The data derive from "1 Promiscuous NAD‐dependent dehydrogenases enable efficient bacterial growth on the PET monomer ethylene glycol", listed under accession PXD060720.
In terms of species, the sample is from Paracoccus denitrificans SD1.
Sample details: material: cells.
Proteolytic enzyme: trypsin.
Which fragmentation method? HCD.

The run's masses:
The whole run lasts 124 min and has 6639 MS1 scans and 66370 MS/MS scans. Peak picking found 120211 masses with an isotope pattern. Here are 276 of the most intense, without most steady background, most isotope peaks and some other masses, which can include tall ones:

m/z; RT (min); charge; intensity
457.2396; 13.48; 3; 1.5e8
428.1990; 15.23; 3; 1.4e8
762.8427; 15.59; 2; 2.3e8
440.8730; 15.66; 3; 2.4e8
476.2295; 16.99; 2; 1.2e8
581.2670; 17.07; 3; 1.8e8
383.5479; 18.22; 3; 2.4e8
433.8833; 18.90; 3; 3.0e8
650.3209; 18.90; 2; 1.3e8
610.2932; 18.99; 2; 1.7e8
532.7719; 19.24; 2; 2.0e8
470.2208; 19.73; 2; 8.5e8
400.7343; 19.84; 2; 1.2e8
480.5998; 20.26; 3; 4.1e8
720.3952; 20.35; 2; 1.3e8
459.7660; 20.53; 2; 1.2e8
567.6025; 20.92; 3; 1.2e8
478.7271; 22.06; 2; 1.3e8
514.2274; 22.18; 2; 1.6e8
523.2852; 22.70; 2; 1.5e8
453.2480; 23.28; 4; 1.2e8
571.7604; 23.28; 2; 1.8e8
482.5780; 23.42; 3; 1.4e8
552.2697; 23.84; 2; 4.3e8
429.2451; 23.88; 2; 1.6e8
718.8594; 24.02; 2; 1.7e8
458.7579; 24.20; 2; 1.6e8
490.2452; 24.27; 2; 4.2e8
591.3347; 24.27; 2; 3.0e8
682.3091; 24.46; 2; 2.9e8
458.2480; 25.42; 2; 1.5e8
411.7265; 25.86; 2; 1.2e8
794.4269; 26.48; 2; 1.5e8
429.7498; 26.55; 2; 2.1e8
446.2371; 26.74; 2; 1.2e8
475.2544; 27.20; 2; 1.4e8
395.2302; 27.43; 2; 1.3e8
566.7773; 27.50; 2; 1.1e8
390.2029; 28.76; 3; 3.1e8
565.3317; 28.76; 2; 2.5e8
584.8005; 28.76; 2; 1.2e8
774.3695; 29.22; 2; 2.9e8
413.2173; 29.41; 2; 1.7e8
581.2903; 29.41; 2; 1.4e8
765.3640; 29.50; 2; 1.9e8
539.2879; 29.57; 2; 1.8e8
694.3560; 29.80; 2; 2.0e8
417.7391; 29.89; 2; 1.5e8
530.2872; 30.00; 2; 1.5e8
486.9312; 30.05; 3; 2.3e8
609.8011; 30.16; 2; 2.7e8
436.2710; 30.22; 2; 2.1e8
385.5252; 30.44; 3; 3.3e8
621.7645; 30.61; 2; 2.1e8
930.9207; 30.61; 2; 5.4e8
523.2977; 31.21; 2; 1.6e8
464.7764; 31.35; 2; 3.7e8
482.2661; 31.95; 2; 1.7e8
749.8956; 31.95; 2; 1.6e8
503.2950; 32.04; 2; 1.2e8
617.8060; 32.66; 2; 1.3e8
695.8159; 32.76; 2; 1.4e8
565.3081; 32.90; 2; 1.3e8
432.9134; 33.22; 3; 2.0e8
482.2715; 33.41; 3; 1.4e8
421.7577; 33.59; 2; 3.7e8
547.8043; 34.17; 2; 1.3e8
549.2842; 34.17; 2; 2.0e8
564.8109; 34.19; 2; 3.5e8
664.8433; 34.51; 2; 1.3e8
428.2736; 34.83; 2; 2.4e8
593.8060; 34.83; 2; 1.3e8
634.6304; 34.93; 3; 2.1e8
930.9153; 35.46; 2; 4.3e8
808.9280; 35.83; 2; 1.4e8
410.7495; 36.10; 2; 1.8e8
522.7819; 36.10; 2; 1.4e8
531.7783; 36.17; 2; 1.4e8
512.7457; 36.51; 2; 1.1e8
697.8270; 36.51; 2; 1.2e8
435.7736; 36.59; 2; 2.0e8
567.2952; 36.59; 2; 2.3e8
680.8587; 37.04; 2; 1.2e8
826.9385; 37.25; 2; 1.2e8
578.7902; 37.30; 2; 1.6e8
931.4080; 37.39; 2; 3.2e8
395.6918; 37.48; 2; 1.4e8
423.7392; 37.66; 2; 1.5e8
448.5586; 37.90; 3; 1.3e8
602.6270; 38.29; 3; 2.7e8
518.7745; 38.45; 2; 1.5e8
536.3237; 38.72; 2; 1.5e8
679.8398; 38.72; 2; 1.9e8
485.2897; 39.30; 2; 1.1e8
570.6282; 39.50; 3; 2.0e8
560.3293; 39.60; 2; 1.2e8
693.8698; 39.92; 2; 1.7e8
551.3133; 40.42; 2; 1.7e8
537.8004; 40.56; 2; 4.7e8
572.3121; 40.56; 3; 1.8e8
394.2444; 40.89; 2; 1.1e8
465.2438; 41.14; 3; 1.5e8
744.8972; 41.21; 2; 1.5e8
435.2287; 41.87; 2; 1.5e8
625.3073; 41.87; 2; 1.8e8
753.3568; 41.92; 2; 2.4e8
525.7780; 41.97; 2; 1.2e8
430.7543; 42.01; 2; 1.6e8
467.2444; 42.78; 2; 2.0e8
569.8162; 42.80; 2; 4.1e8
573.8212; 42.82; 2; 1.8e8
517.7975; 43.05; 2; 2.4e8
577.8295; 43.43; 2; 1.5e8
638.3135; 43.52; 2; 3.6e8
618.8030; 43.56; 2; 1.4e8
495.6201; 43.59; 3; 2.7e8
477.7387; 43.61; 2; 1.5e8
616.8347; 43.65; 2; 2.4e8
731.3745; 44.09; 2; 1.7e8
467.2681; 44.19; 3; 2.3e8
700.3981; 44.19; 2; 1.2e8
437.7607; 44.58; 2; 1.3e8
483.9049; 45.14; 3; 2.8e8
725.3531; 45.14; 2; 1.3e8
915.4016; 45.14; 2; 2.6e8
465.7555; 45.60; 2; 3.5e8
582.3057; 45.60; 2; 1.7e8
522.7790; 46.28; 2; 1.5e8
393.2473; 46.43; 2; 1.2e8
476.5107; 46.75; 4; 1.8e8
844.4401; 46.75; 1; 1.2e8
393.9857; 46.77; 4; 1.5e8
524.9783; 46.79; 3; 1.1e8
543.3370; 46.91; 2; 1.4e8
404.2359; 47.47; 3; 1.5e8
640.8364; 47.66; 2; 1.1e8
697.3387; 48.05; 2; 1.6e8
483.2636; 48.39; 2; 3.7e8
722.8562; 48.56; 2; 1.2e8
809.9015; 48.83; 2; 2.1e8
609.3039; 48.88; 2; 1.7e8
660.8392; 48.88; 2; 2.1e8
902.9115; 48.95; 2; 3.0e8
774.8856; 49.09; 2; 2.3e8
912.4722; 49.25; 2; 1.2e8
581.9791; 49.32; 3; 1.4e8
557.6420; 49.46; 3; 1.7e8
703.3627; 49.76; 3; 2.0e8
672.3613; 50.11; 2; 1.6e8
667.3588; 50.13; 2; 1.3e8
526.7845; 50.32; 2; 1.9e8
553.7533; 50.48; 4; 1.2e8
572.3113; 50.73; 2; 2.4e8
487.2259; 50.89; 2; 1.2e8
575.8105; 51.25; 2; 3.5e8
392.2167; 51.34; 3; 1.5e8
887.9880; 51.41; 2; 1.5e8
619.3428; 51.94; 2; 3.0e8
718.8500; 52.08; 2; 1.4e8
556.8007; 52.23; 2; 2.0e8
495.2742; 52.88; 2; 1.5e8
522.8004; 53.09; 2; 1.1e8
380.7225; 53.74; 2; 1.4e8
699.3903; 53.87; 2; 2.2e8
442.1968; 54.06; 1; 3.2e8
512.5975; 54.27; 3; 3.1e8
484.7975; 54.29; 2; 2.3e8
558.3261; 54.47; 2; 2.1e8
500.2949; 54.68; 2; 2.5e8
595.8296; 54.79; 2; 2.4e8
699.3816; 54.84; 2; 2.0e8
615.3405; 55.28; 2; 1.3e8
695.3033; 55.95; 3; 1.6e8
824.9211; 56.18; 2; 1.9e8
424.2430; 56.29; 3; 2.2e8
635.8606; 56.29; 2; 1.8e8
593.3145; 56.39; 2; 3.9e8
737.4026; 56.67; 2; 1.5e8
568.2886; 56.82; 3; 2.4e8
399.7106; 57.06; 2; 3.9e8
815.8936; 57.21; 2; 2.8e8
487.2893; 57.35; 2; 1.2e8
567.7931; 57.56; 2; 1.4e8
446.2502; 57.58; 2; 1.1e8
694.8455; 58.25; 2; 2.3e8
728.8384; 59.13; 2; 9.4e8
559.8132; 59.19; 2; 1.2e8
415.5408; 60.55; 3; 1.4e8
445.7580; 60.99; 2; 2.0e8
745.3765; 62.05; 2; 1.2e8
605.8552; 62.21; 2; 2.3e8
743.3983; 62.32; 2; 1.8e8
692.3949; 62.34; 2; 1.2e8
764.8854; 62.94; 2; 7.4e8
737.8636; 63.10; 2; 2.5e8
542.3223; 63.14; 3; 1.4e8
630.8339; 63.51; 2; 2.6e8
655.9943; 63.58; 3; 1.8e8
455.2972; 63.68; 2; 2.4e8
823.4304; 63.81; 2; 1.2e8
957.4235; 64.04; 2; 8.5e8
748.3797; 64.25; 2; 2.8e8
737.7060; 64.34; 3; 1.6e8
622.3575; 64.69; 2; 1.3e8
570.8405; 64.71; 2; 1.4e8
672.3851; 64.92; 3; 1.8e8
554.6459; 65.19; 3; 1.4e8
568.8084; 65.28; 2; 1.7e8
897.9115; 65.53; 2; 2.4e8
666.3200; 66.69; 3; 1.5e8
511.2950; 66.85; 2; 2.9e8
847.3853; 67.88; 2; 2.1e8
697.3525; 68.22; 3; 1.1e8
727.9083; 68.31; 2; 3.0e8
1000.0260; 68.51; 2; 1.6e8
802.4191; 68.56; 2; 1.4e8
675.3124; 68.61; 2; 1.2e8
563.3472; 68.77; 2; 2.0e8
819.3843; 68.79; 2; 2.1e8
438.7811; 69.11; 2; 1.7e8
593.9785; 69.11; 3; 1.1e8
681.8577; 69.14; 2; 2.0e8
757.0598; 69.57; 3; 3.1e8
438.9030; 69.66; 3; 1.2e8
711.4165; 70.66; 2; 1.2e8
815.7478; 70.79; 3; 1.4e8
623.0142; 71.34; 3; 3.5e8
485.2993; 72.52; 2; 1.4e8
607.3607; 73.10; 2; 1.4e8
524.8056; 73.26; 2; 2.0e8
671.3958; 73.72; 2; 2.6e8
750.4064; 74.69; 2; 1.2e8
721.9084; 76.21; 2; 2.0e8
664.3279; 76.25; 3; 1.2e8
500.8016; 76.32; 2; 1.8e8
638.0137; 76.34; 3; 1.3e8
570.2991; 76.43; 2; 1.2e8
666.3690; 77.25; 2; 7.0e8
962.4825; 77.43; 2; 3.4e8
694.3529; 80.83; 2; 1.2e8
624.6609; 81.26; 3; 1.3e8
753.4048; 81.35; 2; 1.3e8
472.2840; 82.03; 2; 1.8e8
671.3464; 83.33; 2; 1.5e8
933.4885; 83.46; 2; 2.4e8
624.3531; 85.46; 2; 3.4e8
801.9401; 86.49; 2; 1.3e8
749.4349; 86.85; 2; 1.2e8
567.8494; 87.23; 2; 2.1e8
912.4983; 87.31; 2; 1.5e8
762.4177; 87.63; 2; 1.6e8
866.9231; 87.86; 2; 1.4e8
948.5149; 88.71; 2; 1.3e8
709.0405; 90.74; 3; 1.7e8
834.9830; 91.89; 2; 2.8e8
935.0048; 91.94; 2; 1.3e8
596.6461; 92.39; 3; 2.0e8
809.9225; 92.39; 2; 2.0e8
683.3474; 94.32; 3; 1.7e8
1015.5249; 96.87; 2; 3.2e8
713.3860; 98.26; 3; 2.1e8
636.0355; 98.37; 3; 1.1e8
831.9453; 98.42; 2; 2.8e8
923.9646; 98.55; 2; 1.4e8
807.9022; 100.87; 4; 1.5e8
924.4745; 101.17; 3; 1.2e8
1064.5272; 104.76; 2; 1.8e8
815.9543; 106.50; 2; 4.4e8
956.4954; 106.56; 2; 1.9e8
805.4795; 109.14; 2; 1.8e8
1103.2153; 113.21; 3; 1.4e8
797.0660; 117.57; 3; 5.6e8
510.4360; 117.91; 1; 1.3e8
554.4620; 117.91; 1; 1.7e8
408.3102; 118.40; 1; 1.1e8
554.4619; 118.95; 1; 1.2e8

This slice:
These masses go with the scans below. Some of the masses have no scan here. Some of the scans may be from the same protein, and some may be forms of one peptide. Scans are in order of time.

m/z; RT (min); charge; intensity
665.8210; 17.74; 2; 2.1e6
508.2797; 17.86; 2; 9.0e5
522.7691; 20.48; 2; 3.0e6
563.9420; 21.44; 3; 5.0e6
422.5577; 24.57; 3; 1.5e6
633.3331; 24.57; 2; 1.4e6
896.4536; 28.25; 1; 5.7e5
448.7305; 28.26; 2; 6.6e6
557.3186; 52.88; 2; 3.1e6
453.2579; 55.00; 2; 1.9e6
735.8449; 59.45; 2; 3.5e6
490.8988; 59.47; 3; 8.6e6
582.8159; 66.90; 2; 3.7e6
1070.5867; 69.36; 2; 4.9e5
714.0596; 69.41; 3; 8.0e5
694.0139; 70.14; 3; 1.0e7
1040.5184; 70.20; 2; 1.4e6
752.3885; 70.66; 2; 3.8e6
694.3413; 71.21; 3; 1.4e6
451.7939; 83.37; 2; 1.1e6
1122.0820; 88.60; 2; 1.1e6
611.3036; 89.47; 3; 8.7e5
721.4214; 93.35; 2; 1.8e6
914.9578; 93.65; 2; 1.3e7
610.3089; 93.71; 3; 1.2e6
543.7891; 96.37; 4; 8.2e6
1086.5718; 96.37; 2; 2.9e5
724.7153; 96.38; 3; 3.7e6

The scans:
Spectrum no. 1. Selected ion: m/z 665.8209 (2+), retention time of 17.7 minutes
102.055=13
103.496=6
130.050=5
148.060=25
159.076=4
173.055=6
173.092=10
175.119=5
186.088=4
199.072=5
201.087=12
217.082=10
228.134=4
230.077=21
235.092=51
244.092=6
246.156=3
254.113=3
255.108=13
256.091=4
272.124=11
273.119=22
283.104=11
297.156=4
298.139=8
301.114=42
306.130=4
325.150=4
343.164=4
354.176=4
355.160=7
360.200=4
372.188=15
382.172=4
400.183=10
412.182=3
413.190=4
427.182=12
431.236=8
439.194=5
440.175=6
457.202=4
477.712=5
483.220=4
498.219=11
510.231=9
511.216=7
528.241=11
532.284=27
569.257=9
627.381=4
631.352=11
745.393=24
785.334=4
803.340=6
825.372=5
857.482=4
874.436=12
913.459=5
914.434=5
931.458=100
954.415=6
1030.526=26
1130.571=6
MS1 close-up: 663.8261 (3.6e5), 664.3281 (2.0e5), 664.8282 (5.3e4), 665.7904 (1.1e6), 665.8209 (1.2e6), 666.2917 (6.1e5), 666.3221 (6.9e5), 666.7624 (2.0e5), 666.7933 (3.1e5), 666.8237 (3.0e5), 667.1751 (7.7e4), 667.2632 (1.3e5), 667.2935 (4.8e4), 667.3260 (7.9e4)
What each peak is: {"y1 +R": 175.119, "y2 +A": 246.156, "y3 +N": 360.200, "y4 +A": 431.236, "y5 +T": 532.284, "y6 +V": 631.352, "y7 +N": 745.393, "y8 +E": 874.436, "y9 +G": 931.458, "y10 +V": 1030.526, "b2 +GD": 173.055, "b3 +G": 230.077, "b4 +A": 301.114, "b5 +V": 400.183, "b6 +G": 457.202, "y9-NH3": 914.434, "b4-H2O": 283.104, "b5-H2O": 382.172, "b6-H2O": 439.194, "b11-NH3": 954.415, "a4": 273.119, "a5": 372.188, "internal TA": 173.092, "internal AN": 186.088, "internal GAV": 228.134, "internal EN": 244.092, "immonium E": 102.055}
Proposed peptide: GDGAVGENVTANAR
ID confidence: 99%
Source protein: DNA ligase (ligA, A1B9F5)
Further peaks fit a co-eluting peptide: EAAANAPAEEAASE (2+), giving y1 148.060, b2 201.087, y2 235.092, b3 272.124, y3 306.130, b6 528.241, y8 803.340, b9 825.372

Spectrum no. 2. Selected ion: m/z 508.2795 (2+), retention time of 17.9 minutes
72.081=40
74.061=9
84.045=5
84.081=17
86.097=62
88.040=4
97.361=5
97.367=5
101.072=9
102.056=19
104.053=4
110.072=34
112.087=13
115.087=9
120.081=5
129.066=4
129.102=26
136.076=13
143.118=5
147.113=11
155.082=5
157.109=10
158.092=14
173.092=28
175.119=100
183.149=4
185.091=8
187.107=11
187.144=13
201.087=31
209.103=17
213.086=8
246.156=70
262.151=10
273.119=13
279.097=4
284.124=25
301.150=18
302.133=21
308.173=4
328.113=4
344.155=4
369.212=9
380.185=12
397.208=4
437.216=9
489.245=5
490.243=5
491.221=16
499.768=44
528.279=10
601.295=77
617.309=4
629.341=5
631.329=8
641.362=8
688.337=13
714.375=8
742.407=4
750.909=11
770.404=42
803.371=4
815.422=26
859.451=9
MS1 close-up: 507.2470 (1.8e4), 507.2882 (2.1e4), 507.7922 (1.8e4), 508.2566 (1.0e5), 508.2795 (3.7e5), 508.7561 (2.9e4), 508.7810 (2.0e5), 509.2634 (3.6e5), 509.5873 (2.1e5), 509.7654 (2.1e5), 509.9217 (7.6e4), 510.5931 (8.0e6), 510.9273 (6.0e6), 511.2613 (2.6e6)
What each peak is: {"y1 +R": 175.119, "y2 +A": 246.156, "y7": 859.451, "b4": 528.279, "b5 +I": 641.362, "b6 +E": 770.404, "y1-H2O": 157.109, "y1-NH3": 158.092, "a6": 742.407, "p-NH3++": 499.768, "immonium E-H2O": 84.045, "immonium L/I": 86.097, "immonium E": 102.056, "immonium R-NH3": 112.087}
Proposed peptide: RLEEIEAR
ID confidence: 99%
Source protein: DNA ligase (ligA, A1B9F5)
Further peaks fit a co-eluting peptide: AETLPAEER (2+), giving b2 201.087, b3 302.133, y5 601.295, y6 714.375, y7 815.422

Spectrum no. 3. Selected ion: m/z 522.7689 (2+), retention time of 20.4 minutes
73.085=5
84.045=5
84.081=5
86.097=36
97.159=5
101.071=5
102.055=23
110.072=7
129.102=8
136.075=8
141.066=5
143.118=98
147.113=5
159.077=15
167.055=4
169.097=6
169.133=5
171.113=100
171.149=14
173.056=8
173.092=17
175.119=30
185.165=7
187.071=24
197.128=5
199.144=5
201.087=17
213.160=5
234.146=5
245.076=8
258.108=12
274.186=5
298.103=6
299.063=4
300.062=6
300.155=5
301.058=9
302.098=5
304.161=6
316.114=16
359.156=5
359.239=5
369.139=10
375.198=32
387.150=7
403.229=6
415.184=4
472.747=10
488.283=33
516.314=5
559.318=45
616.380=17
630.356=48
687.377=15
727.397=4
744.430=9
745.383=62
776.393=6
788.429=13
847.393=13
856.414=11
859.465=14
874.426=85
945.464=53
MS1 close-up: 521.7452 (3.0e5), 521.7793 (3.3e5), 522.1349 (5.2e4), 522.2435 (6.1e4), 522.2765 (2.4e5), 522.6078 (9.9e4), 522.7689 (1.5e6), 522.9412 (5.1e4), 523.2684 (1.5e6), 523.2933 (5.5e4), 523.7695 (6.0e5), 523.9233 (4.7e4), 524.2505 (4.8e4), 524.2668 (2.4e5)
What each peak is: {"y1 +R": 175.119, "y2 +E": 304.161, "y3 +A": 375.198, "y4 +L": 488.283, "y5 +A": 559.318, "y6 +A": 630.356, "y7 +D": 745.383, "y8 +E": 874.426, "y9 +A": 945.464, "b2 +VA": 171.113, "b3 +E": 300.155, "b4 +D": 415.184, "y8-H2O": 856.414, "a2": 143.118, "internal AE-CO": 173.092, "internal AE": 201.087, "internal ED": 245.076, "internal AED-H2O": 298.103, "internal AED": 316.114, "internal AEDA": 387.150, "immonium E-H2O": 84.045, "immonium L/I": 86.097, "immonium E": 102.055}
Proposed peptide: VAEDAALAER
ID confidence: 99%
Source protein: DNA ligase (ligA, A1B9F5)
Further peaks fit a co-eluting peptide: GEATGNLEVR (2+), giving b2 187.071, b3 258.108, y2 274.186, b4 359.156, y3 403.229, y4 516.314, y6 687.377, y7 788.429, y8 859.465

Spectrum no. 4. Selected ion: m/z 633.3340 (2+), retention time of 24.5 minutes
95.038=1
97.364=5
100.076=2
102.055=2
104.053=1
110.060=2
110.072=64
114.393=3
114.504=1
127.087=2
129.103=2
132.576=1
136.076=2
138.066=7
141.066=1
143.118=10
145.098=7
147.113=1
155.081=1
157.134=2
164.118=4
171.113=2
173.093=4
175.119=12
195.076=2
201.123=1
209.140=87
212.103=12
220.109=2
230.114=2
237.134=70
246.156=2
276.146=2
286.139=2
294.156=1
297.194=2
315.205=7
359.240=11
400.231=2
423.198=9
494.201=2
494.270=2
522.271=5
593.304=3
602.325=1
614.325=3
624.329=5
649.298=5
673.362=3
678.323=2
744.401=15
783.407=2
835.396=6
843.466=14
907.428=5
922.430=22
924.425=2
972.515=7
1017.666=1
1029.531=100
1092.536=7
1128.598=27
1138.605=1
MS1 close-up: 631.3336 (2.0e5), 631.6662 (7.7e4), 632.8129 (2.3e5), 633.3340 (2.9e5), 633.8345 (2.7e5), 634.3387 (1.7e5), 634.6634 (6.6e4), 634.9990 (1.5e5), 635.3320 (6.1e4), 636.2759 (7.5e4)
What each peak is: {"y1 +R": 175.119, "y2 +A": 246.156, "y3 +L": 359.240, "y5 +QD": 602.325, "y6 +A": 673.362, "y7 +A": 744.401, "y8 +V": 843.466, "y9 +E": 972.515, "y10 +G": 1029.531, "y11 +V": 1128.598, "b2 +HV": 237.134, "b3 +G": 294.156, "b4 +E": 423.198, "b5 +V": 522.271, "b6 +A": 593.304, "b9 +AQD": 907.428, "b3-H2O": 276.146, "a2": 209.140, "a5": 494.270, "p-H2O++": 624.329, "internal VA-CO": 143.118, "internal VA": 171.113, "internal VGE": 286.139, "immonium E": 102.055, "immonium H": 110.072}
Proposed peptide: HVGEVAAQDLAR
ID confidence: 99%
Source protein: DNA ligase (ligA, A1B9F5)

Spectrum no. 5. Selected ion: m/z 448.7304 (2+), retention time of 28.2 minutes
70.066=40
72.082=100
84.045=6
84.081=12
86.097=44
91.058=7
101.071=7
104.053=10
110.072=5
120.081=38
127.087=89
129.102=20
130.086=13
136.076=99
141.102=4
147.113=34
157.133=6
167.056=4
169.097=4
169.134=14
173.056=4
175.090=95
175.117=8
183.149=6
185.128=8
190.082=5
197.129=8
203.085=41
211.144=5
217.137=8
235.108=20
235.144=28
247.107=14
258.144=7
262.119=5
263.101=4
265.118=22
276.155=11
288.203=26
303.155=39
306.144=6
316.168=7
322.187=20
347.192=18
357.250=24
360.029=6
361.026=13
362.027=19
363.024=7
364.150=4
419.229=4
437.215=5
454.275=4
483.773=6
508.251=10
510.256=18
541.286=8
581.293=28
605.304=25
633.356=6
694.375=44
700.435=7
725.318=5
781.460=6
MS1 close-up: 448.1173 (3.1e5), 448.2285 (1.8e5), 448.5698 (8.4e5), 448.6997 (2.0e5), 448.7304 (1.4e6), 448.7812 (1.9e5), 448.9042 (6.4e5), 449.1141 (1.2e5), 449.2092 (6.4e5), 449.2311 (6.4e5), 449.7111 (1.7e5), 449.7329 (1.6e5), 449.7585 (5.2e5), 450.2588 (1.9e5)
What each peak is: {"y1 +K": 147.113, "y2 +E": 276.155, "y3 +A": 347.192, "y4 +Y": 510.256, "y5 +A": 581.293, "y6 +L": 694.375, "b2 +AM": 203.085, "b3 +L": 316.168, "y1-H2O": 129.102, "y1-NH3": 130.086, "y2-H2O": 258.144, "a2": 175.090, "internal AYA": 306.144, "internal YAE": 364.150, "internal LAYA": 419.229, "immonium E-H2O": 84.045, "immonium K-NH3": 84.081, "immonium L/I": 86.097, "immonium M": 104.053, "immonium Y": 136.076}
Proposed peptide: AMLAYAEK
ID confidence: 99%
Source protein: Uncharacterized peroxidase-related enzyme (Pden_3877, A1B8U9)

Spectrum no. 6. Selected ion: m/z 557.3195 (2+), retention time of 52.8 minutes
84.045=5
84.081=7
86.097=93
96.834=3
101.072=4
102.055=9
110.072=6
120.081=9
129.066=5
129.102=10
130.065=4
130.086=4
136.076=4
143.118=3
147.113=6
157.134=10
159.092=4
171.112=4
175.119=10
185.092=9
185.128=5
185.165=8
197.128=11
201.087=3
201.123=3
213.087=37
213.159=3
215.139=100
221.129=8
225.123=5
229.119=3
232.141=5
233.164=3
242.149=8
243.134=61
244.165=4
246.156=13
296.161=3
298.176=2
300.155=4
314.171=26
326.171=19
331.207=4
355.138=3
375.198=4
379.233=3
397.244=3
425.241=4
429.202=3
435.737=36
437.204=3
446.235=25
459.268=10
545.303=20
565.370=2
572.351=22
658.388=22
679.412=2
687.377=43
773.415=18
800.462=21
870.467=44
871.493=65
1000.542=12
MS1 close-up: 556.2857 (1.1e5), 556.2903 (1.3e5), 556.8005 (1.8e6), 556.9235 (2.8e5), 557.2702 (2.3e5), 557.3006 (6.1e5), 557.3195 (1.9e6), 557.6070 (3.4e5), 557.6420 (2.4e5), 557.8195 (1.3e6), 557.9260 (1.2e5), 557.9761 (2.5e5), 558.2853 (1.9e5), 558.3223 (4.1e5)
What each peak is: {"y1 +R": 175.119, "y2 +G": 232.141, "y3 +V": 331.207, "y4 +Q": 459.268, "y5 +I": 572.351, "y6 +D": 687.377, "y7 +I": 800.462, "y8 +A": 871.493, "y9 +E": 1000.542, "b2 +LE": 243.134, "b3 +A": 314.171, "b2-H2O": 225.123, "b3-H2O": 296.161, "a2": 215.139, "internal AI-CO": 157.134, "internal AI": 185.128, "internal EA": 201.087, "internal ID-CO": 201.123, "internal ID": 229.119, "internal IQ": 242.149, "internal AID": 300.155, "immonium E-H2O": 84.045, "immonium L/I": 86.097, "immonium Q": 101.072, "immonium E": 102.055}
Proposed peptide: LEAIDIQVGR
ID confidence: 90%
Source protein: DNA ligase (ligA, A1B9F5)
Further peaks fit a co-eluting peptide: EIPDLVAEAR (2+), giving y2 246.156, y3 375.198, y4 446.235, y5 545.303, y6 658.388, y7 773.415, y8 870.467

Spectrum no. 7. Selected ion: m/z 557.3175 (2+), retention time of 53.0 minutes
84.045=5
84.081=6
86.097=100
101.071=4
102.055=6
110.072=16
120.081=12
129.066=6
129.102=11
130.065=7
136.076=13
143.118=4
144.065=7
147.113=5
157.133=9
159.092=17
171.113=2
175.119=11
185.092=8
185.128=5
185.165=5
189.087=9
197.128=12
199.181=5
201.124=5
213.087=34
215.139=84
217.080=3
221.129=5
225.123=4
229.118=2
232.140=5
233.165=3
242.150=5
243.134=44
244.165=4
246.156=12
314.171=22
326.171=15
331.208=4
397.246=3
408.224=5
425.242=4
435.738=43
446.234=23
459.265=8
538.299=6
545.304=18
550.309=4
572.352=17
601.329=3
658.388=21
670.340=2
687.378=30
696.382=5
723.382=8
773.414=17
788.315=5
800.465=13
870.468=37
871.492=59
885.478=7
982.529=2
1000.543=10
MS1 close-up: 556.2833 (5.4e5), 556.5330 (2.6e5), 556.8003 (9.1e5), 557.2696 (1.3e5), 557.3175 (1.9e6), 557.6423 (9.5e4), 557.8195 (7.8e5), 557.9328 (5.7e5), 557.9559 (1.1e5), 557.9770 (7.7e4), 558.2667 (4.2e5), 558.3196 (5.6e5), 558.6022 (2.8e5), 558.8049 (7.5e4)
Same precursor as scan 6 and at about the same time. The peaks in common include that scan's y2, y3, y4, y5, y6, y7, y8 and y9.
What each peak is: {"y1 +R": 175.119, "y2 +G": 232.140, "y3 +V": 331.208, "y4 +Q": 459.265, "y5 +I": 572.352, "y6 +D": 687.378, "y7 +I": 800.465, "y8 +A": 871.492, "y9 +E": 1000.543, "b2 +LE": 243.134, "b3 +A": 314.171, "y9-H2O": 982.529, "b2-H2O": 225.123, "a2": 215.139, "internal AI-CO": 157.133, "internal AI": 185.128, "internal ID-CO": 201.124, "internal ID": 229.118, "internal IQ": 242.150, "immonium E-H2O": 84.045, "immonium L/I": 86.097, "immonium Q": 101.071, "immonium E": 102.055}
Proposed peptide: LEAIDIQVGR
ID confidence: 99%
Source protein: DNA ligase (ligA, A1B9F5)
Further peaks fit a co-eluting peptide: EIPDLVAEAR (2+), giving y2 246.156, y4 446.234, y5 545.304, y6 658.388, y7 773.414, y8 870.468

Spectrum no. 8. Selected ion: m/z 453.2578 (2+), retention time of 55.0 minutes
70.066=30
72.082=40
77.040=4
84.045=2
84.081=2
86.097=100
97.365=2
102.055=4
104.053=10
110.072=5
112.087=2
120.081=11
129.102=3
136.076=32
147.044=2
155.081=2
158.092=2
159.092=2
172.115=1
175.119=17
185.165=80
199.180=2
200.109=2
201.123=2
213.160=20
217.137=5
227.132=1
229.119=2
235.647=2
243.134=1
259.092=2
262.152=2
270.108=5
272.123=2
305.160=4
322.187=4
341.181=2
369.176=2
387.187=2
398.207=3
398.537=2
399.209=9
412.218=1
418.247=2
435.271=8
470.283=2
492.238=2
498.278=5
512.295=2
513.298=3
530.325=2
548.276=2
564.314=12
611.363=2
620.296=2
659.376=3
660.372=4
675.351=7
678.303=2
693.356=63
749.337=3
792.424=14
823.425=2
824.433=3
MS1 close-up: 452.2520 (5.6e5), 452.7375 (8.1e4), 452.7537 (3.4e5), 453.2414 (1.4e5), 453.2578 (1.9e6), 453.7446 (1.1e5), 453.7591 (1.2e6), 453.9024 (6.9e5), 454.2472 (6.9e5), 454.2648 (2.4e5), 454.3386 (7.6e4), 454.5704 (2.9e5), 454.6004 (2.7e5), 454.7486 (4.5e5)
What each peak is: {"y1 +R": 175.119, "y2 +F": 322.187, "y3 +L": 435.271, "y4 +E": 564.314, "y5 +E": 693.356, "y6 +V": 792.424, "b2 +LV": 213.160, "y1-NH3": 158.092, "y2-NH3": 305.160, "y3-NH3": 418.247, "y5-H2O": 675.351, "a2": 185.165, "internal VE-CO": 201.123, "internal VE": 229.119, "internal EL": 243.134, "internal EE": 259.092, "immonium V": 72.082, "immonium E-H2O": 84.045, "immonium L/I": 86.097, "immonium E": 102.055, "immonium R-NH3": 112.087, "immonium F": 120.081}
Proposed peptide: LVEELFR
ID confidence: 99%
Source protein: DNA ligase (ligA, A1B9F5)
Further peaks fit a co-eluting peptide: RQNVLEQMWR (3+), giving b3 399.209, y3 492.238, b4 498.278, b5 611.363, y4 620.296, y5 749.337

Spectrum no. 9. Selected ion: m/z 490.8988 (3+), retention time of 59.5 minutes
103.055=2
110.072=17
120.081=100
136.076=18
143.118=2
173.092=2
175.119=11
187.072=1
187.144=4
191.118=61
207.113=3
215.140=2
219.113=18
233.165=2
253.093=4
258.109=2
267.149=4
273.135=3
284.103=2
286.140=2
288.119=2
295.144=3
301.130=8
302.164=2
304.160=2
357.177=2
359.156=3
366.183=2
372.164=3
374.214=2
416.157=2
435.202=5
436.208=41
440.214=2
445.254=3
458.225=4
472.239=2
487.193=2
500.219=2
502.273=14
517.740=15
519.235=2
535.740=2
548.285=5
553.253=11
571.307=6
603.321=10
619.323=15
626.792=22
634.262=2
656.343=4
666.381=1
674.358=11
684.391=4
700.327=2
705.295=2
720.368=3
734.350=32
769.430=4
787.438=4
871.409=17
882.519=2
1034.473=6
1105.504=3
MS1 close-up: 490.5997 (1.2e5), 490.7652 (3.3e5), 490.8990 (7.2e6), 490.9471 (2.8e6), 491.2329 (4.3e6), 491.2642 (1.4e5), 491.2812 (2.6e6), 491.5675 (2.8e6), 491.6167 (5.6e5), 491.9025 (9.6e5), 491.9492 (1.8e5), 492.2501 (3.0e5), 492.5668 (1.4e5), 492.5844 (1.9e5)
What each peak is: {"y1 +R": 175.119, "y2 +E": 304.160, "y3 +M": 435.202, "y4 +L": 548.285, "y5 +A": 619.323, "y6 +D": 734.350, "y7 +H": 871.409, "y7++": 436.208, "y8 +Y": 1034.473, "y8++": 517.740, "y9 +A": 1105.504, "y9++": 553.253, "y10++ +F": 626.792, "y11++ +F": 700.327, "b2 +AF": 219.113, "b3 +F": 366.183, "a2": 191.118, "internal DA": 187.072, "internal HD": 253.093, "internal FF-CO": 267.149, "internal YH-CO": 273.135, "internal FF": 295.144, "internal YH": 301.130, "internal AYH": 372.164, "internal YHD": 416.157, "internal AYHD": 487.193, "internal FAYH": 519.235, "immonium H": 110.072, "immonium F": 120.081, "immonium Y": 136.076}
Proposed peptide: AFFAYHDALMER
ID confidence: 99%
Source protein: Uncharacterized peroxidase-related enzyme (Pden_3877, A1B8U9)
Further peaks fit a co-eluting peptide: ITADAVILATGAQAR (3+), giving b2 215.140, y3 374.214, y4 445.254, b5 472.239, y5 502.273, b6 571.307, y6 603.321, y7 674.358, b7 684.391, y8 787.438

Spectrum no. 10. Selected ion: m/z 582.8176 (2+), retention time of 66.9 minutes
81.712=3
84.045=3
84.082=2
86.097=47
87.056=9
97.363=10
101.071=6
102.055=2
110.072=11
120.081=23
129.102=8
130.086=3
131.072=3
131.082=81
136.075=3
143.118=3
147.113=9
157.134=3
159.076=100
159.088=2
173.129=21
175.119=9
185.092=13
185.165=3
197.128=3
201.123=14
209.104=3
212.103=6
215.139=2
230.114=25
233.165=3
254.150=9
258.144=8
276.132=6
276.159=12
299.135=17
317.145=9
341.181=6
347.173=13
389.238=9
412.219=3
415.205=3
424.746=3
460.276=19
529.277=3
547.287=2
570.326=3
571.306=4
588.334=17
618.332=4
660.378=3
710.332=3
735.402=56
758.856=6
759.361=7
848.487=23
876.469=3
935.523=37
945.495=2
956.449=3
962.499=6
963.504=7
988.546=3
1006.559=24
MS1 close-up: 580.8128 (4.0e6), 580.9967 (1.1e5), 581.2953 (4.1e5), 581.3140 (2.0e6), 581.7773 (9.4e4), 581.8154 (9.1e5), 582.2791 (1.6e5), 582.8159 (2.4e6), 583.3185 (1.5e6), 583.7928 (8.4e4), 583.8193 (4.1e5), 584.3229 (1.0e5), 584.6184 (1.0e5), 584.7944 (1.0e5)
What each peak is: {"y1 +K": 147.113, "y2 +E": 276.159, "y3 +I": 389.238, "y4 +A": 460.276, "y5 +Q": 588.334, "y6 +F": 735.402, "y7 +L": 848.487, "y7++": 424.746, "y8 +S": 935.523, "y9 +A": 1006.559, "b2 +SA": 159.076, "b3 +A": 230.114, "b4 +S": 317.145, "y1-H2O": 129.102, "y1-NH3": 130.086, "y2-H2O": 258.144, "y5-H2O": 570.326, "y5-NH3": 571.306, "y9-H2O": 988.546, "b3-H2O": 212.103, "b4-H2O": 299.135, "b5-H2O": 412.219, "b8-NH3": 759.361, "a2": 131.082, "internal SL-CO": 173.129, "internal SL": 201.123, "internal FQ": 276.132, "internal FQA": 347.173, "immonium E-H2O": 84.045, "immonium K-NH3": 84.082, "immonium L/I": 86.097, "immonium Q": 101.071, "immonium E": 102.055, "immonium F": 120.081}
Proposed peptide: SAASLFQAIEK
ID confidence: 99%
Source protein: DNA ligase (ligA, A1B9F5)

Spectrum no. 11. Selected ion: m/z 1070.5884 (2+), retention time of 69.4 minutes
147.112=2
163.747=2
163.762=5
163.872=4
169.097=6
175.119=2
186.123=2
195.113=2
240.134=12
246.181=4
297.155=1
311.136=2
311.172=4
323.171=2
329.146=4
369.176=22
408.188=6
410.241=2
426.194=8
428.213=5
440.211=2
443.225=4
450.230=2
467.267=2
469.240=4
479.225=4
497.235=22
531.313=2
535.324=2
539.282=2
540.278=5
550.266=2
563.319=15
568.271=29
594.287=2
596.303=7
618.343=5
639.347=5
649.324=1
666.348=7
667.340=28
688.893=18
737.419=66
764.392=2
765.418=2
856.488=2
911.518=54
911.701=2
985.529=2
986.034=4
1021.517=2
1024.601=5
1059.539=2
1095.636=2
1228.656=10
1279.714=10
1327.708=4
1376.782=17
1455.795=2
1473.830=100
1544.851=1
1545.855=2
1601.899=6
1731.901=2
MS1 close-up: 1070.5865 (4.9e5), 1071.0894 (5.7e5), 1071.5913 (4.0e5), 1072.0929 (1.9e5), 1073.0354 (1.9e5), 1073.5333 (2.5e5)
What each peak is: {"y1 +K": 147.112, "y2 +V": 246.181, "y5 +GLD": 531.313, "y6 +S": 618.343, "y9 +PPV": 911.518, "y10 +L": 1024.601, "y11 +A": 1095.636, "y13 +PS": 1279.714, "y14 +P": 1376.782, "y14++": 688.893, "y15 +P": 1473.830, "y15++": 737.419, "y17 +GA": 1601.899, "y21++": 985.529, "b5": 410.241, "b6 +E": 539.282, "b7 +G": 596.303, "b8 +A": 667.340, "b9 +P": 764.392, "b8-H2O": 649.324, "a8": 639.347, "internal PA": 169.097, "internal PP": 195.113, "internal PAA": 240.134, "internal GAPP": 323.171, "internal AAEG": 329.146, "internal PAAE": 369.176, "internal PAAEGA": 497.235, "internal PPPSAL": 563.319, "y21++ iso1": 986.034}
Proposed peptide: AVPAAEGAPPPSALPPVSGLDVK
ID confidence: 99%
Source protein: DNA ligase (ligA, A1B9F5)

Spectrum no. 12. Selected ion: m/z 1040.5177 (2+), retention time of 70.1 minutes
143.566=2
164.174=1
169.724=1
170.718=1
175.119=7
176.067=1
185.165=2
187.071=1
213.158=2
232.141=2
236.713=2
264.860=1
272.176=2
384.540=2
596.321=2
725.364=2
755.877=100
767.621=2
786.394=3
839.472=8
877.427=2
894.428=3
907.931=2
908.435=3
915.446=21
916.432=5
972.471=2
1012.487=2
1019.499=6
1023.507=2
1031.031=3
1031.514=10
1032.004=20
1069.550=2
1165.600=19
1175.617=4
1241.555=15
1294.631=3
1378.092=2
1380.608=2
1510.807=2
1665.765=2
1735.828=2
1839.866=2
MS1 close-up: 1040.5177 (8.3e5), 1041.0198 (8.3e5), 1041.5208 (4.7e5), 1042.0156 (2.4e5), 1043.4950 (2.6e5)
What each peak is: {"y1 +R": 175.119, "y2 +G": 232.141, "y6": 786.394, "y7 +E": 915.446, "y10 +PND": 1241.555, "y12++ +IR": 755.877, "y15++ +AGD": 877.427, "b2 +LV": 213.158, "b8": 839.472, "b11 +PND": 1165.600, "b12 +E": 1294.631, "b15 +FYM": 1735.828, "y14-NH3": 1665.765, "b16-NH3++": 916.432, "a2": 185.165, "p-H2O++": 1031.514, "p-NH3++": 1032.004}
Proposed peptide: LVNAGDIRPNDEFYMLGR
ID confidence: 99%
Source protein: Uncharacterized peroxidase-related enzyme (Pden_3877, A1B8U9)

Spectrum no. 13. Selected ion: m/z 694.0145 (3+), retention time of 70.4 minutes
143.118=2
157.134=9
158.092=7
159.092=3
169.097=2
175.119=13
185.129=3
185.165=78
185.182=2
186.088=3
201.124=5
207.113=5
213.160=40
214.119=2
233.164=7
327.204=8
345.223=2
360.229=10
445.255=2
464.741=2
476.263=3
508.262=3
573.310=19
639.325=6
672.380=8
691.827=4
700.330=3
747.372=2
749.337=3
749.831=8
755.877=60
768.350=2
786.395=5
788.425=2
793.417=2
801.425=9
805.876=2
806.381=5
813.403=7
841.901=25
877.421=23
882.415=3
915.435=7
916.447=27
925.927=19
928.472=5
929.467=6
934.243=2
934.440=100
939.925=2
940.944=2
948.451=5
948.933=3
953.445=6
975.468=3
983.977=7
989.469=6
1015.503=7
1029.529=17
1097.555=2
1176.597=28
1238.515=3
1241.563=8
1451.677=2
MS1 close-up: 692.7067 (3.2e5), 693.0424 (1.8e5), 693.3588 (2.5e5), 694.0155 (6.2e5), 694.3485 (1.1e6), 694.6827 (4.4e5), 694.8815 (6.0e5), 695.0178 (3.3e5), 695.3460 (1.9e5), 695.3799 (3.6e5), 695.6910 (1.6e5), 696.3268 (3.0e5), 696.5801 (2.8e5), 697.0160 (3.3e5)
Same neutral mass as scan 12, at another charge and at about the same time. Recurring here: that scan's b2, y1, y6, y7, y10, y12++ and y15++.
What each peak is: {"y1 +R": 175.119, "y3 +LG": 345.223, "y4 +M": 476.263, "y5 +Y": 639.325, "y6 +F": 786.395, "y7 +E": 915.435, "y10 +PND": 1241.563, "y12++ +IR": 755.877, "y13++ +D": 813.403, "y14++ +G": 841.901, "y15++ +A": 877.421, "y16++ +N": 934.440, "y17++ +V": 983.977, "b2 +LV": 213.160, "b3 +N": 327.204, "y1-NH3": 158.092, "y12-NH3++": 747.372, "y16-NH3++": 925.927, "y17-NH3++": 975.468, "b16-NH3++": 916.447, "a2": 185.165, "internal NA": 186.088, "internal VN": 214.119}
Proposed peptide: LVNAGDIRPNDEFYMLGR
ID confidence: 99%
Source protein: Uncharacterized peroxidase-related enzyme (Pden_3877, A1B8U9)
Further peaks fit a co-eluting peptide: IVFLDEVGAGVNR (2+), giving b3 360.229, y4 445.255, y6 573.310, y7 672.380, y8 801.425, y10 1029.529, y11 1176.597

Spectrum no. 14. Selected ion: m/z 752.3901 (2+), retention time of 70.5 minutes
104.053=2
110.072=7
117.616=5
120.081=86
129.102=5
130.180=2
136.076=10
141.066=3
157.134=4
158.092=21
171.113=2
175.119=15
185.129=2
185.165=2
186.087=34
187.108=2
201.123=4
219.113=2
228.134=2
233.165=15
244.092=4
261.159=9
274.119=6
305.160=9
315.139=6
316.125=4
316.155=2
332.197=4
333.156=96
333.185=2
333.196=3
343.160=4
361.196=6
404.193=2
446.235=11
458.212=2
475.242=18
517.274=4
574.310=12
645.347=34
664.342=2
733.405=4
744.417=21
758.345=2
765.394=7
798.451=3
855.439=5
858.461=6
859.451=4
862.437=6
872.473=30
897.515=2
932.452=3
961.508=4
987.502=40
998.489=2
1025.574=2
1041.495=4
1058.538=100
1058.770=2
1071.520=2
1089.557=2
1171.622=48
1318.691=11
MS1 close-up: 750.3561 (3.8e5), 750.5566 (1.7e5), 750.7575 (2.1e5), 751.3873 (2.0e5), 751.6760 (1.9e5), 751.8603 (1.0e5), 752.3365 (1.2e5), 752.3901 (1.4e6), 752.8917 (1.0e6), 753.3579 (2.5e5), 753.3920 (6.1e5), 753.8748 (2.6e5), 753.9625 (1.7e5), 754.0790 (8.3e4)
What each peak is: {"y1 +R": 175.119, "y2 +W": 361.196, "y3 +N": 475.242, "y4 +V": 574.310, "y5 +A": 645.347, "y6 +V": 744.417, "y7 +Q": 872.473, "y8 +D": 987.502, "y9 +A": 1058.538, "y10 +I": 1171.622, "y11 +F": 1318.691, "b2 +NA": 186.087, "b3 +F": 333.156, "b4 +I": 446.235, "b5 +A": 517.274, "y3-NH3": 458.212, "y7-NH3": 855.439, "a2": 158.092, "a3": 305.160, "internal IA-CO": 157.134, "internal VA": 171.113, "internal IA": 185.129, "internal AF": 219.113, "internal QV": 228.134, "internal FI-CO": 233.165, "internal DQ": 244.092, "internal FI": 261.159, "internal AFI": 332.197, "internal DQV": 343.160, "immonium F": 120.081}
Proposed peptide: NAFIADQVAVNWR
ID confidence: 99%
Source protein: Uncharacterized peroxidase-related enzyme (Pden_3877, A1B8U9)

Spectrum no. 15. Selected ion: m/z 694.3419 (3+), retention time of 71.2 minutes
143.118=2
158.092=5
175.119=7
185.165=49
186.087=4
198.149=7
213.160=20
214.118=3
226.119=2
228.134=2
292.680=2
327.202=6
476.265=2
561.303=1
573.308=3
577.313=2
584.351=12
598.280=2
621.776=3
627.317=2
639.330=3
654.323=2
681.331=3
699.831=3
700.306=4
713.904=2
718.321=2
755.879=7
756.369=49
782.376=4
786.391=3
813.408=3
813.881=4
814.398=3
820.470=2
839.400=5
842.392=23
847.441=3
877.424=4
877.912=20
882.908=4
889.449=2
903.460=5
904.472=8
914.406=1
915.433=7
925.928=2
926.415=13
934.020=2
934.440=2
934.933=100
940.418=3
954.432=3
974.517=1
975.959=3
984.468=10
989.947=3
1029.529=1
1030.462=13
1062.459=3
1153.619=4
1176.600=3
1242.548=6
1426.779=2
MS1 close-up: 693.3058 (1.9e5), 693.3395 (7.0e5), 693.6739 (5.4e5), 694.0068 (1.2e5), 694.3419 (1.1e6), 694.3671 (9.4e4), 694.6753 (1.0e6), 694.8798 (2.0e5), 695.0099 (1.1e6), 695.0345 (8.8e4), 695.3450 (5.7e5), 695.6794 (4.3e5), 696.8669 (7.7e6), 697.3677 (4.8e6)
Against scan 13, this peptide measures about 0.98 Da heavier. Shared peaks include scan 13's b2, b3, y1, y4, y5, y6 and y7. Moved by the same mass, divided by the ion's charge: that scan's y10 to 1242.548, y12++ to 756.369, y13++ to 813.881, y14++ to 842.392, y15++ to 877.912.
What each peak is: {"y1 +R": 175.119, "y4 +MLG": 476.265, "y5 +Y": 639.330, "y6 +F": 786.391, "y7 +E": 915.433, "y8 +D": 1030.462, "y10 +PN(deam)": 1242.548, "y10++": 621.776, "y11++ +R": 699.831, "y12++ +I": 756.369, "y13++ +D": 813.881, "y14++ +G": 842.392, "y15++ +A": 877.912, "y16++ +N": 934.933, "y17++ +V": 984.468, "b2 +LV": 213.160, "b3 +N": 327.202, "y1-NH3": 158.092, "y16-H2O++": 925.928, "y16-NH3++": 926.415, "y17-NH3++": 975.959, "a2": 185.165, "internal NA": 186.087, "internal VN": 214.118}
Proposed peptide: LVNAGDIRPN(deam)DEFYMLGR
ID confidence: 98%
Source protein: Uncharacterized peroxidase-related enzyme (Pden_3877, A1B8U9)

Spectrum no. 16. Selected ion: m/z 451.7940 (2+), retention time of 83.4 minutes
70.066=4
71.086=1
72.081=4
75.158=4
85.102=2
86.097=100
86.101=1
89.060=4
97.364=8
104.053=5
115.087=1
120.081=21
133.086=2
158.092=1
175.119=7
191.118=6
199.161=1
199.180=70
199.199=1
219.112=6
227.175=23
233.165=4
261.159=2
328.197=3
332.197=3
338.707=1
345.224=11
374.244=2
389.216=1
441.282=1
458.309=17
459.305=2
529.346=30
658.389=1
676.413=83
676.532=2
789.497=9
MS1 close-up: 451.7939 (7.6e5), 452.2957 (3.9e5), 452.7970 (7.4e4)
What each peak is: {"y1 +R": 175.119, "y3 +GI": 345.224, "y4 +L": 458.309, "y5 +A": 529.346, "y6 +F": 676.413, "y6++": 338.707, "y7 +L": 789.497, "b2 +LL": 227.175, "b3 +F": 374.244, "y1-NH3": 158.092, "y3-NH3": 328.197, "y4-NH3": 441.282, "a2": 199.180, "internal FA-CO": 191.118, "internal FA": 219.112, "internal LF-CO": 233.165, "internal LF": 261.159, "internal LFA": 332.197, "internal FALG": 389.216, "immonium L/I": 86.097, "immonium F": 120.081}
Proposed peptide: LLFALGIR
ID confidence: 99%
Source protein: DNA ligase (ligA, A1B9F5)

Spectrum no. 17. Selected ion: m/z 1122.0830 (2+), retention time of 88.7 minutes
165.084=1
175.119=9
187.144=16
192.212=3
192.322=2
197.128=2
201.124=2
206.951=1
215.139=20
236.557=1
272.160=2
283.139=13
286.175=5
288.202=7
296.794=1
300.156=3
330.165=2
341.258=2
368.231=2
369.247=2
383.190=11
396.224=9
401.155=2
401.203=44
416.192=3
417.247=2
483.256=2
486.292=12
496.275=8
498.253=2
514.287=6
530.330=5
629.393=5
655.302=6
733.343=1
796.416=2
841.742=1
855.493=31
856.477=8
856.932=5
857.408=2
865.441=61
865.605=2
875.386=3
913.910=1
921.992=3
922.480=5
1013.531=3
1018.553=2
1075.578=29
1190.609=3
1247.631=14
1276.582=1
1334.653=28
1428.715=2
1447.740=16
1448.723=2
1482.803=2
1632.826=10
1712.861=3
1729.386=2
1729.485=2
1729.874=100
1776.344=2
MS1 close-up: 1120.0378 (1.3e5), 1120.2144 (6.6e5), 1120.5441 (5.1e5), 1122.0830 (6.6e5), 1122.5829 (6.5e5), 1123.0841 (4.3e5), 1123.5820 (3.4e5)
What each peak is: {"y1 +R": 175.119, "y2 +I": 288.202, "y3 +E": 417.247, "y4 +L": 530.330, "y5 +V": 629.393, "y7 +PE": 855.493, "y8 +Y": 1018.553, "y9 +G": 1075.578, "y10 +D": 1190.609, "y11 +G": 1247.631, "y12 +S": 1334.653, "y13 +L": 1447.740, "y15 +GQ": 1632.826, "y16 +P": 1729.874, "y16++": 865.441, "y17++ +I": 921.992, "b2 +TI": 215.139, "b3 +A": 286.175, "b4 +D": 401.203, "b5 +I": 514.287, "b8 +PGQ": 796.416, "y16-NH3": 1712.861, "y16-NH3++": 856.932, "b2-H2O": 197.128, "b4-H2O": 383.190, "b5-H2O": 496.275, "a2": 187.144, "a5": 486.292, "internal LS": 201.124, "internal PGQ": 283.139, "internal IAD": 300.156, "internal IPGQ": 396.224, "internal PGQLS": 483.256}
Proposed peptide: TIADIPGQLSGDGYPEVLEIR
ID confidence: 99%
Source protein: DNA ligase (ligA, A1B9F5)

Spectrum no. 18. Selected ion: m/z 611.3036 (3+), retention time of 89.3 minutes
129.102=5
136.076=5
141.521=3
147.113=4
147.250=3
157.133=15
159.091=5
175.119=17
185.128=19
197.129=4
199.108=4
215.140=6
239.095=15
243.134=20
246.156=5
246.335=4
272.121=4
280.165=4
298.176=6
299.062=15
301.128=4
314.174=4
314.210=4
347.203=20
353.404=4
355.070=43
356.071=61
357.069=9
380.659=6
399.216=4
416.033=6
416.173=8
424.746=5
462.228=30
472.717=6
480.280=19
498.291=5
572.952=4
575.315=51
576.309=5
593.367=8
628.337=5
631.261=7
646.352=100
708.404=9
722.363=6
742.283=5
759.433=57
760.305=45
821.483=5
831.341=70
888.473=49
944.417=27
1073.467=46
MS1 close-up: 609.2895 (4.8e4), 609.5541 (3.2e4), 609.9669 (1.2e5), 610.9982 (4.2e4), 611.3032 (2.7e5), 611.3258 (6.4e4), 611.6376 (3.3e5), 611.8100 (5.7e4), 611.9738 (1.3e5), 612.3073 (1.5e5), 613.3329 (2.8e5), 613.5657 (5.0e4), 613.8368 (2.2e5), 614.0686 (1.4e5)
What each peak is: {"y1 +R": 175.119, "y2 +A": 246.156, "y3 +T": 347.203, "y4 +D": 462.228, "y5 +L": 575.315, "y6 +A": 646.352, "y7 +I": 759.433, "y8 +E": 888.473, "b2 +HY": 301.128, "b5 +GSW": 631.261, "b6 +E": 760.305, "b6++": 380.659, "b7 +A": 831.341, "b7++": 416.173, "b8 +L": 944.417, "b8++": 472.717, "b9 +E": 1073.467, "y6-H2O": 628.337, "internal AL-CO": 157.133, "internal AL": 185.128, "internal LE-CO": 215.140, "internal LE": 243.134, "immonium Y": 136.076, "immonium W": 159.091}
Proposed peptide: HYGSWEALEIALDTAR
ID confidence: 99%
Source protein: DNA ligase (ligA, A1B9F5)

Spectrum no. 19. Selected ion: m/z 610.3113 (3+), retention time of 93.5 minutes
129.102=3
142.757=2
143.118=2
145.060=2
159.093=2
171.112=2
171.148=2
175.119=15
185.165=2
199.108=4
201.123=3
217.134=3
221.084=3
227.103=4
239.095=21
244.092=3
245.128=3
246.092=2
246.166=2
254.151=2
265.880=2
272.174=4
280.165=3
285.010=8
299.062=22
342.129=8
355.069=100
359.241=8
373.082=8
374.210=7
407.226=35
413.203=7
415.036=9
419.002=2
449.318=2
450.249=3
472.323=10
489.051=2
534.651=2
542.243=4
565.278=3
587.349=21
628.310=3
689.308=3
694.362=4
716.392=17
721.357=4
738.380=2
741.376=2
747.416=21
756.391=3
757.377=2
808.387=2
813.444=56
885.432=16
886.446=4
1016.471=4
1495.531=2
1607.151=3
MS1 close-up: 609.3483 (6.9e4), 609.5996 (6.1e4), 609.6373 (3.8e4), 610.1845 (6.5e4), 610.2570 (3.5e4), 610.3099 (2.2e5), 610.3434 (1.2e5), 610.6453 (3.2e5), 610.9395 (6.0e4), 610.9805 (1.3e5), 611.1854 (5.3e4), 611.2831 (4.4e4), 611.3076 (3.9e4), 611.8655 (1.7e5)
What each peak is: {"y1 +R": 175.119, "y3 +AL": 359.241, "y4 +I": 472.323, "y5 +D": 587.349, "y6 +E": 716.392, "y7 +P": 813.444, "y7++": 407.226, "b2 +FP": 245.128, "b7": 756.391, "b8 +E": 885.432, "b9 +M": 1016.471, "b7-H2O": 738.380, "a2": 217.134, "internal PED": 342.129, "internal PSLD": 413.203, "internal PSLDE": 542.243}
Proposed peptide: FPVPSLDEMPEDIALR
ID confidence: 99%
Source protein: Uncharacterized peroxidase-related enzyme (Pden_3877, A1B8U9)

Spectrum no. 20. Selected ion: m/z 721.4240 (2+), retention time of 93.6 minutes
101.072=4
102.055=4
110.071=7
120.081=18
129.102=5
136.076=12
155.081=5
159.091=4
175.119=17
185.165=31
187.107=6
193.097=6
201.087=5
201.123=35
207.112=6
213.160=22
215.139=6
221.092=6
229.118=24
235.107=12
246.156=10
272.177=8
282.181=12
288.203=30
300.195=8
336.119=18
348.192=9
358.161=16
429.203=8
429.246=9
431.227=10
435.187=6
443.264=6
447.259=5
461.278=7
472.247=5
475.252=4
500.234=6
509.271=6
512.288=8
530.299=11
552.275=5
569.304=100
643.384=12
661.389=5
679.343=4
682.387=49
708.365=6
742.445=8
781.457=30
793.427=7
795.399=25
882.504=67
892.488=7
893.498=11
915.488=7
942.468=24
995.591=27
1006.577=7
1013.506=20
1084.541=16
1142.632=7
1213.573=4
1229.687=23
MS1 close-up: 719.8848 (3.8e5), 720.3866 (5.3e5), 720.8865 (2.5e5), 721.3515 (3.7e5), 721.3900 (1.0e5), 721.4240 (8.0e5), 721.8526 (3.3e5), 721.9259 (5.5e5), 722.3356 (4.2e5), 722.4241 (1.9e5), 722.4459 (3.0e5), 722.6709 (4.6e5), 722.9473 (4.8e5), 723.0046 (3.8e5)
What each peak is: {"y1 +R": 175.119, "y2 +A": 246.156, "y4 +PE": 472.247, "y5 +P": 569.304, "y6 +L": 682.387, "y7 +V": 781.457, "y8 +T": 882.504, "y9 +L": 995.591, "y11 +SF": 1229.687, "b2 +LV": 213.160, "b3 +S": 300.195, "b4 +F": 447.259, "b6 +LT": 661.389, "y5-NH3": 552.275, "b3-H2O": 282.181, "b4-H2O": 429.246, "b6-H2O": 643.384, "b7-H2O": 742.445, "a2": 185.165, "internal VS": 187.107, "internal EA": 201.087, "internal TV": 201.123, "internal SF-CO": 207.112, "internal LT": 215.139, "internal SF": 235.107, "internal SFL": 348.192, "internal FLTV": 461.278, "immonium E": 102.055, "immonium F": 120.081}
Proposed peptide: LVSFLTVLPPEAR
ID confidence: 99%
Source protein: DNA ligase (ligA, A1B9F5)

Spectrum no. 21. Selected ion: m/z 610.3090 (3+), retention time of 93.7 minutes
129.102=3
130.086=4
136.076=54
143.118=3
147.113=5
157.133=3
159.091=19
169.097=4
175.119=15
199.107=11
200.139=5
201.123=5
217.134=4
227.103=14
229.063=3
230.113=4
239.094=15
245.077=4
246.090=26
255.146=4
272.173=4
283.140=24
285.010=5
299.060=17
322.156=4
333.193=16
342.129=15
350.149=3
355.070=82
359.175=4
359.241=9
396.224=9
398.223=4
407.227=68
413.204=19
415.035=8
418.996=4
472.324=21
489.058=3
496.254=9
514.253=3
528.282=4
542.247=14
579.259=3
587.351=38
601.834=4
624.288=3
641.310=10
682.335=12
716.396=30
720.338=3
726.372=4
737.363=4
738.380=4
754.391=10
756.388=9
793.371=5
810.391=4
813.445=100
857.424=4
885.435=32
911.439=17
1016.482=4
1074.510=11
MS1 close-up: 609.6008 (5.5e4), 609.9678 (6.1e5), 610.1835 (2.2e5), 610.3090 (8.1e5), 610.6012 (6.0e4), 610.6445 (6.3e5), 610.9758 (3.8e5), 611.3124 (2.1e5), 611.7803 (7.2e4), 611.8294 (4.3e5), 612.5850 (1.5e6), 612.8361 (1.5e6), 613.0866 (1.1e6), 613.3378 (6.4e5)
Same precursor as scan 19 and at about the same time. Recurring here: that scan's b9, y1, y3, y4, y5, y6, y7 and y7++.
What each peak is: {"y1 +R": 175.119, "y3 +AL": 359.241, "y4 +I": 472.324, "y5 +D": 587.351, "y6 +E": 716.396, "y7 +P": 813.445, "y7++": 407.227, "b5": 528.282, "b7 +LD": 756.388, "b8 +E": 885.435, "b9 +M": 1016.482, "y7-H2O++": 398.223, "b7-H2O": 738.380, "a2": 217.134, "internal PED": 342.129, "internal PSLD": 413.204, "internal PSLDE": 542.247}
Proposed peptide: FPVPSLDEMPEDIALR
ID confidence: 99%
Source protein: Uncharacterized peroxidase-related enzyme (Pden_3877, A1B8U9)

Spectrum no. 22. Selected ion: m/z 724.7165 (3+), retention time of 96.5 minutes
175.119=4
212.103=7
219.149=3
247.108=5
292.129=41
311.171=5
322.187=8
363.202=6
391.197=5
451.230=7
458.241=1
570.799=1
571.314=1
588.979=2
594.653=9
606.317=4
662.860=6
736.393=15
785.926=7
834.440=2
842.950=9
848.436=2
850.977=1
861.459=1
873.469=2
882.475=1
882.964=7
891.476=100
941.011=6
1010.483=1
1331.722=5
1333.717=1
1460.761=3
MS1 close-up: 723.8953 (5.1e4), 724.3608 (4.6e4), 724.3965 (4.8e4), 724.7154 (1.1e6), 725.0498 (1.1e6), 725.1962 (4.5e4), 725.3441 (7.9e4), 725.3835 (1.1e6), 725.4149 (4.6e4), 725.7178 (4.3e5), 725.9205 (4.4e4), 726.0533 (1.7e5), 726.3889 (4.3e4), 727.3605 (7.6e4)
What each peak is: {"y1 +R": 175.119, "y2 +F": 322.187, "y3 +E": 451.230, "y9++": 570.799, "y10++ +A": 606.317, "y11++ +L": 662.860, "y12++ +F": 736.393, "y13++ +V": 785.926, "y14++ +N": 842.950, "y15++ +P": 891.476, "y16++ +V": 941.011, "b3 +SGF": 292.129, "b4 +V": 391.197, "b8": 848.436, "b16++": 861.459, "y8-NH3": 1010.483, "y14-NH3++": 834.440, "y15-H2O++": 882.475, "y15-NH3++": 882.964, "a4": 363.202, "internal PN": 212.103, "internal VPN": 311.171, "internal FVPN": 458.241}
Proposed peptide: SGFVPNVFLALAHRPDEFR
ID confidence: 99%
Source protein: Uncharacterized peroxidase-related enzyme (Pden_3877, A1B8U9)

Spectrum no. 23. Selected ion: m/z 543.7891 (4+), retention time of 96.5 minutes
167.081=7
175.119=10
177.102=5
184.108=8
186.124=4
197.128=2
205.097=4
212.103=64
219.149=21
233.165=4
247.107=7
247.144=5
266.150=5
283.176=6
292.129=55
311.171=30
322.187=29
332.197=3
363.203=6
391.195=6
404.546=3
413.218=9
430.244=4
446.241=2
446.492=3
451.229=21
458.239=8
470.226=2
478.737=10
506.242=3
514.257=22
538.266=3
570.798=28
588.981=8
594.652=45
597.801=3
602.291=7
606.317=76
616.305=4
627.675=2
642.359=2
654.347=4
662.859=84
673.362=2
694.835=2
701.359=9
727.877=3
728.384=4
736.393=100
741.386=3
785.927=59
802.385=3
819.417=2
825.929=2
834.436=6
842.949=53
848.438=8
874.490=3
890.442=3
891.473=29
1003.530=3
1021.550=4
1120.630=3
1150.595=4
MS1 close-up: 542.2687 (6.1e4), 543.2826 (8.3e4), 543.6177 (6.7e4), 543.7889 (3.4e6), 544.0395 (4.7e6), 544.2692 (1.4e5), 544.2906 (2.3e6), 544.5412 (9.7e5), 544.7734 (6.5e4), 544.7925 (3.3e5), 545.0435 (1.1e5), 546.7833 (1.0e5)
Same neutral mass as scan 22, in a different charge state and at about the same time. Shared peaks include that scan's y3, y9++, y10++, y11++, y12++, y13++, y14++ and y15++.
What each peak is: {"y1 +R": 175.119, "y2 +F": 322.187, "y3 +E": 451.229, "y6 +RPD": 819.417, "y7++ +H": 478.737, "y8++ +A": 514.257, "y9++ +L": 570.798, "y10++ +A": 606.317, "y10+++": 404.546, "y11++ +L": 662.859, "y12++ +F": 736.393, "y13++ +V": 785.927, "y14++ +N": 842.949, "y15++ +P": 891.473, "y15+++": 594.652, "y16+++ +V": 627.675, "b3 +SGF": 292.129, "b4 +V": 391.195, "b6 +PN": 602.291, "b7 +V": 701.359, "y6-NH3": 802.385, "y7-NH3++": 470.226, "y10-NH3++": 597.801, "y11-NH3++": 654.347, "y12-NH3++": 727.877, "y14-NH3++": 834.436, "a4": 363.203, "a7": 673.362, "internal GF-CO": 177.102, "internal PN-CO": 184.108, "internal VP": 197.128, "internal GF": 205.097, "internal PN": 212.103, "internal FV-CO": 219.149, "internal FV": 247.144, "internal VPN": 311.171, "internal FLA": 332.197, "internal FVPN": 458.239, "internal PNVFLA": 642.359, "y12-NH3++ iso1": 728.384}
Proposed peptide: SGFVPNVFLALAHRPDEFR
ID confidence: 99%
Source protein: Uncharacterized peroxidase-related enzyme (Pden_3877, A1B8U9)

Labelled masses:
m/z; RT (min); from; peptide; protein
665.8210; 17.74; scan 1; GDGAVGENVTANAR; ligA
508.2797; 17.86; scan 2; RLEEIEAR; ligA
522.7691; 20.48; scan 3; VAEDAALAER; ligA
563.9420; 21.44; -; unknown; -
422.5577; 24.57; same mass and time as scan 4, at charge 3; HVGEVAAQDLAR; ligA
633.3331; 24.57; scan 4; HVGEVAAQDLAR; ligA
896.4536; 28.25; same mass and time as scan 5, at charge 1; AMLAYAEK; Uncharacterized peroxidase-related enzyme (A1B8U9)
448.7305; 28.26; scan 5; AMLAYAEK; Uncharacterized peroxidase-related enzyme (A1B8U9)
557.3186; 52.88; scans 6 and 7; LEAIDIQVGR; ligA
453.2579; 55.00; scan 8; LVEELFR; ligA
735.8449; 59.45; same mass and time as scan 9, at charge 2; AFFAYHDALMER; Uncharacterized peroxidase-related enzyme (A1B8U9)
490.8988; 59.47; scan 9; AFFAYHDALMER; Uncharacterized peroxidase-related enzyme (A1B8U9)
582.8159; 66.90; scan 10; SAASLFQAIEK; ligA
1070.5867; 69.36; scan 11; AVPAAEGAPPPSALPPVSGLDVK; ligA
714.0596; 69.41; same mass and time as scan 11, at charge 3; AVPAAEGAPPPSALPPVSGLDVK; ligA
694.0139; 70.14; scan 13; LVNAGDIRPNDEFYMLGR; Uncharacterized peroxidase-related enzyme (A1B8U9)
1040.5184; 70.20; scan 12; LVNAGDIRPNDEFYMLGR; Uncharacterized peroxidase-related enzyme (A1B8U9)
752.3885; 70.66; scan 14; NAFIADQVAVNWR; Uncharacterized peroxidase-related enzyme (A1B8U9)
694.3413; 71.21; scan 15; LVNAGDIRPN(deam)DEFYMLGR; Uncharacterized peroxidase-related enzyme (A1B8U9)
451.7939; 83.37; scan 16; LLFALGIR; ligA
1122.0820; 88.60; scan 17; TIADIPGQLSGDGYPEVLEIR; ligA
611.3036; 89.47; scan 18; HYGSWEALEIALDTAR; ligA
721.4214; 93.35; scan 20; LVSFLTVLPPEAR; ligA
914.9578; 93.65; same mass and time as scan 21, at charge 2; FPVPSLDEMPEDIALR; Uncharacterized peroxidase-related enzyme (A1B8U9)
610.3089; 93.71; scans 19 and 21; FPVPSLDEMPEDIALR; Uncharacterized peroxidase-related enzyme (A1B8U9)
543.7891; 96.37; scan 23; SGFVPNVFLALAHRPDEFR; Uncharacterized peroxidase-related enzyme (A1B8U9)
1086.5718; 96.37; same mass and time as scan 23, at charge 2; SGFVPNVFLALAHRPDEFR; Uncharacterized peroxidase-related enzyme (A1B8U9)
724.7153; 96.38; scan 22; SGFVPNVFLALAHRPDEFR; Uncharacterized peroxidase-related enzyme (A1B8U9)

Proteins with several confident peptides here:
- Scans 1, 2, 3, 4, 6, 7, 8, 10, 11, 16, 17, 18 and 20: 12 peptides of DNA ligase (ligA, A1B9F5). These scans cover residues 9-31, 70-77, 168-202, 351-360, 496-502, 537-547, 556-591, 599-608 and 674-686 of its 765 residues.
- Scans 5, 9, 12, 13, 14, 15, 19, 21, 22 and 23: 6 peptides of Uncharacterized peroxidase-related enzyme (Pden_3877, A1B8U9). These scans cover residues 19-34, 42-72, 111-123, 133-140 and 182-199 of its 200 residues.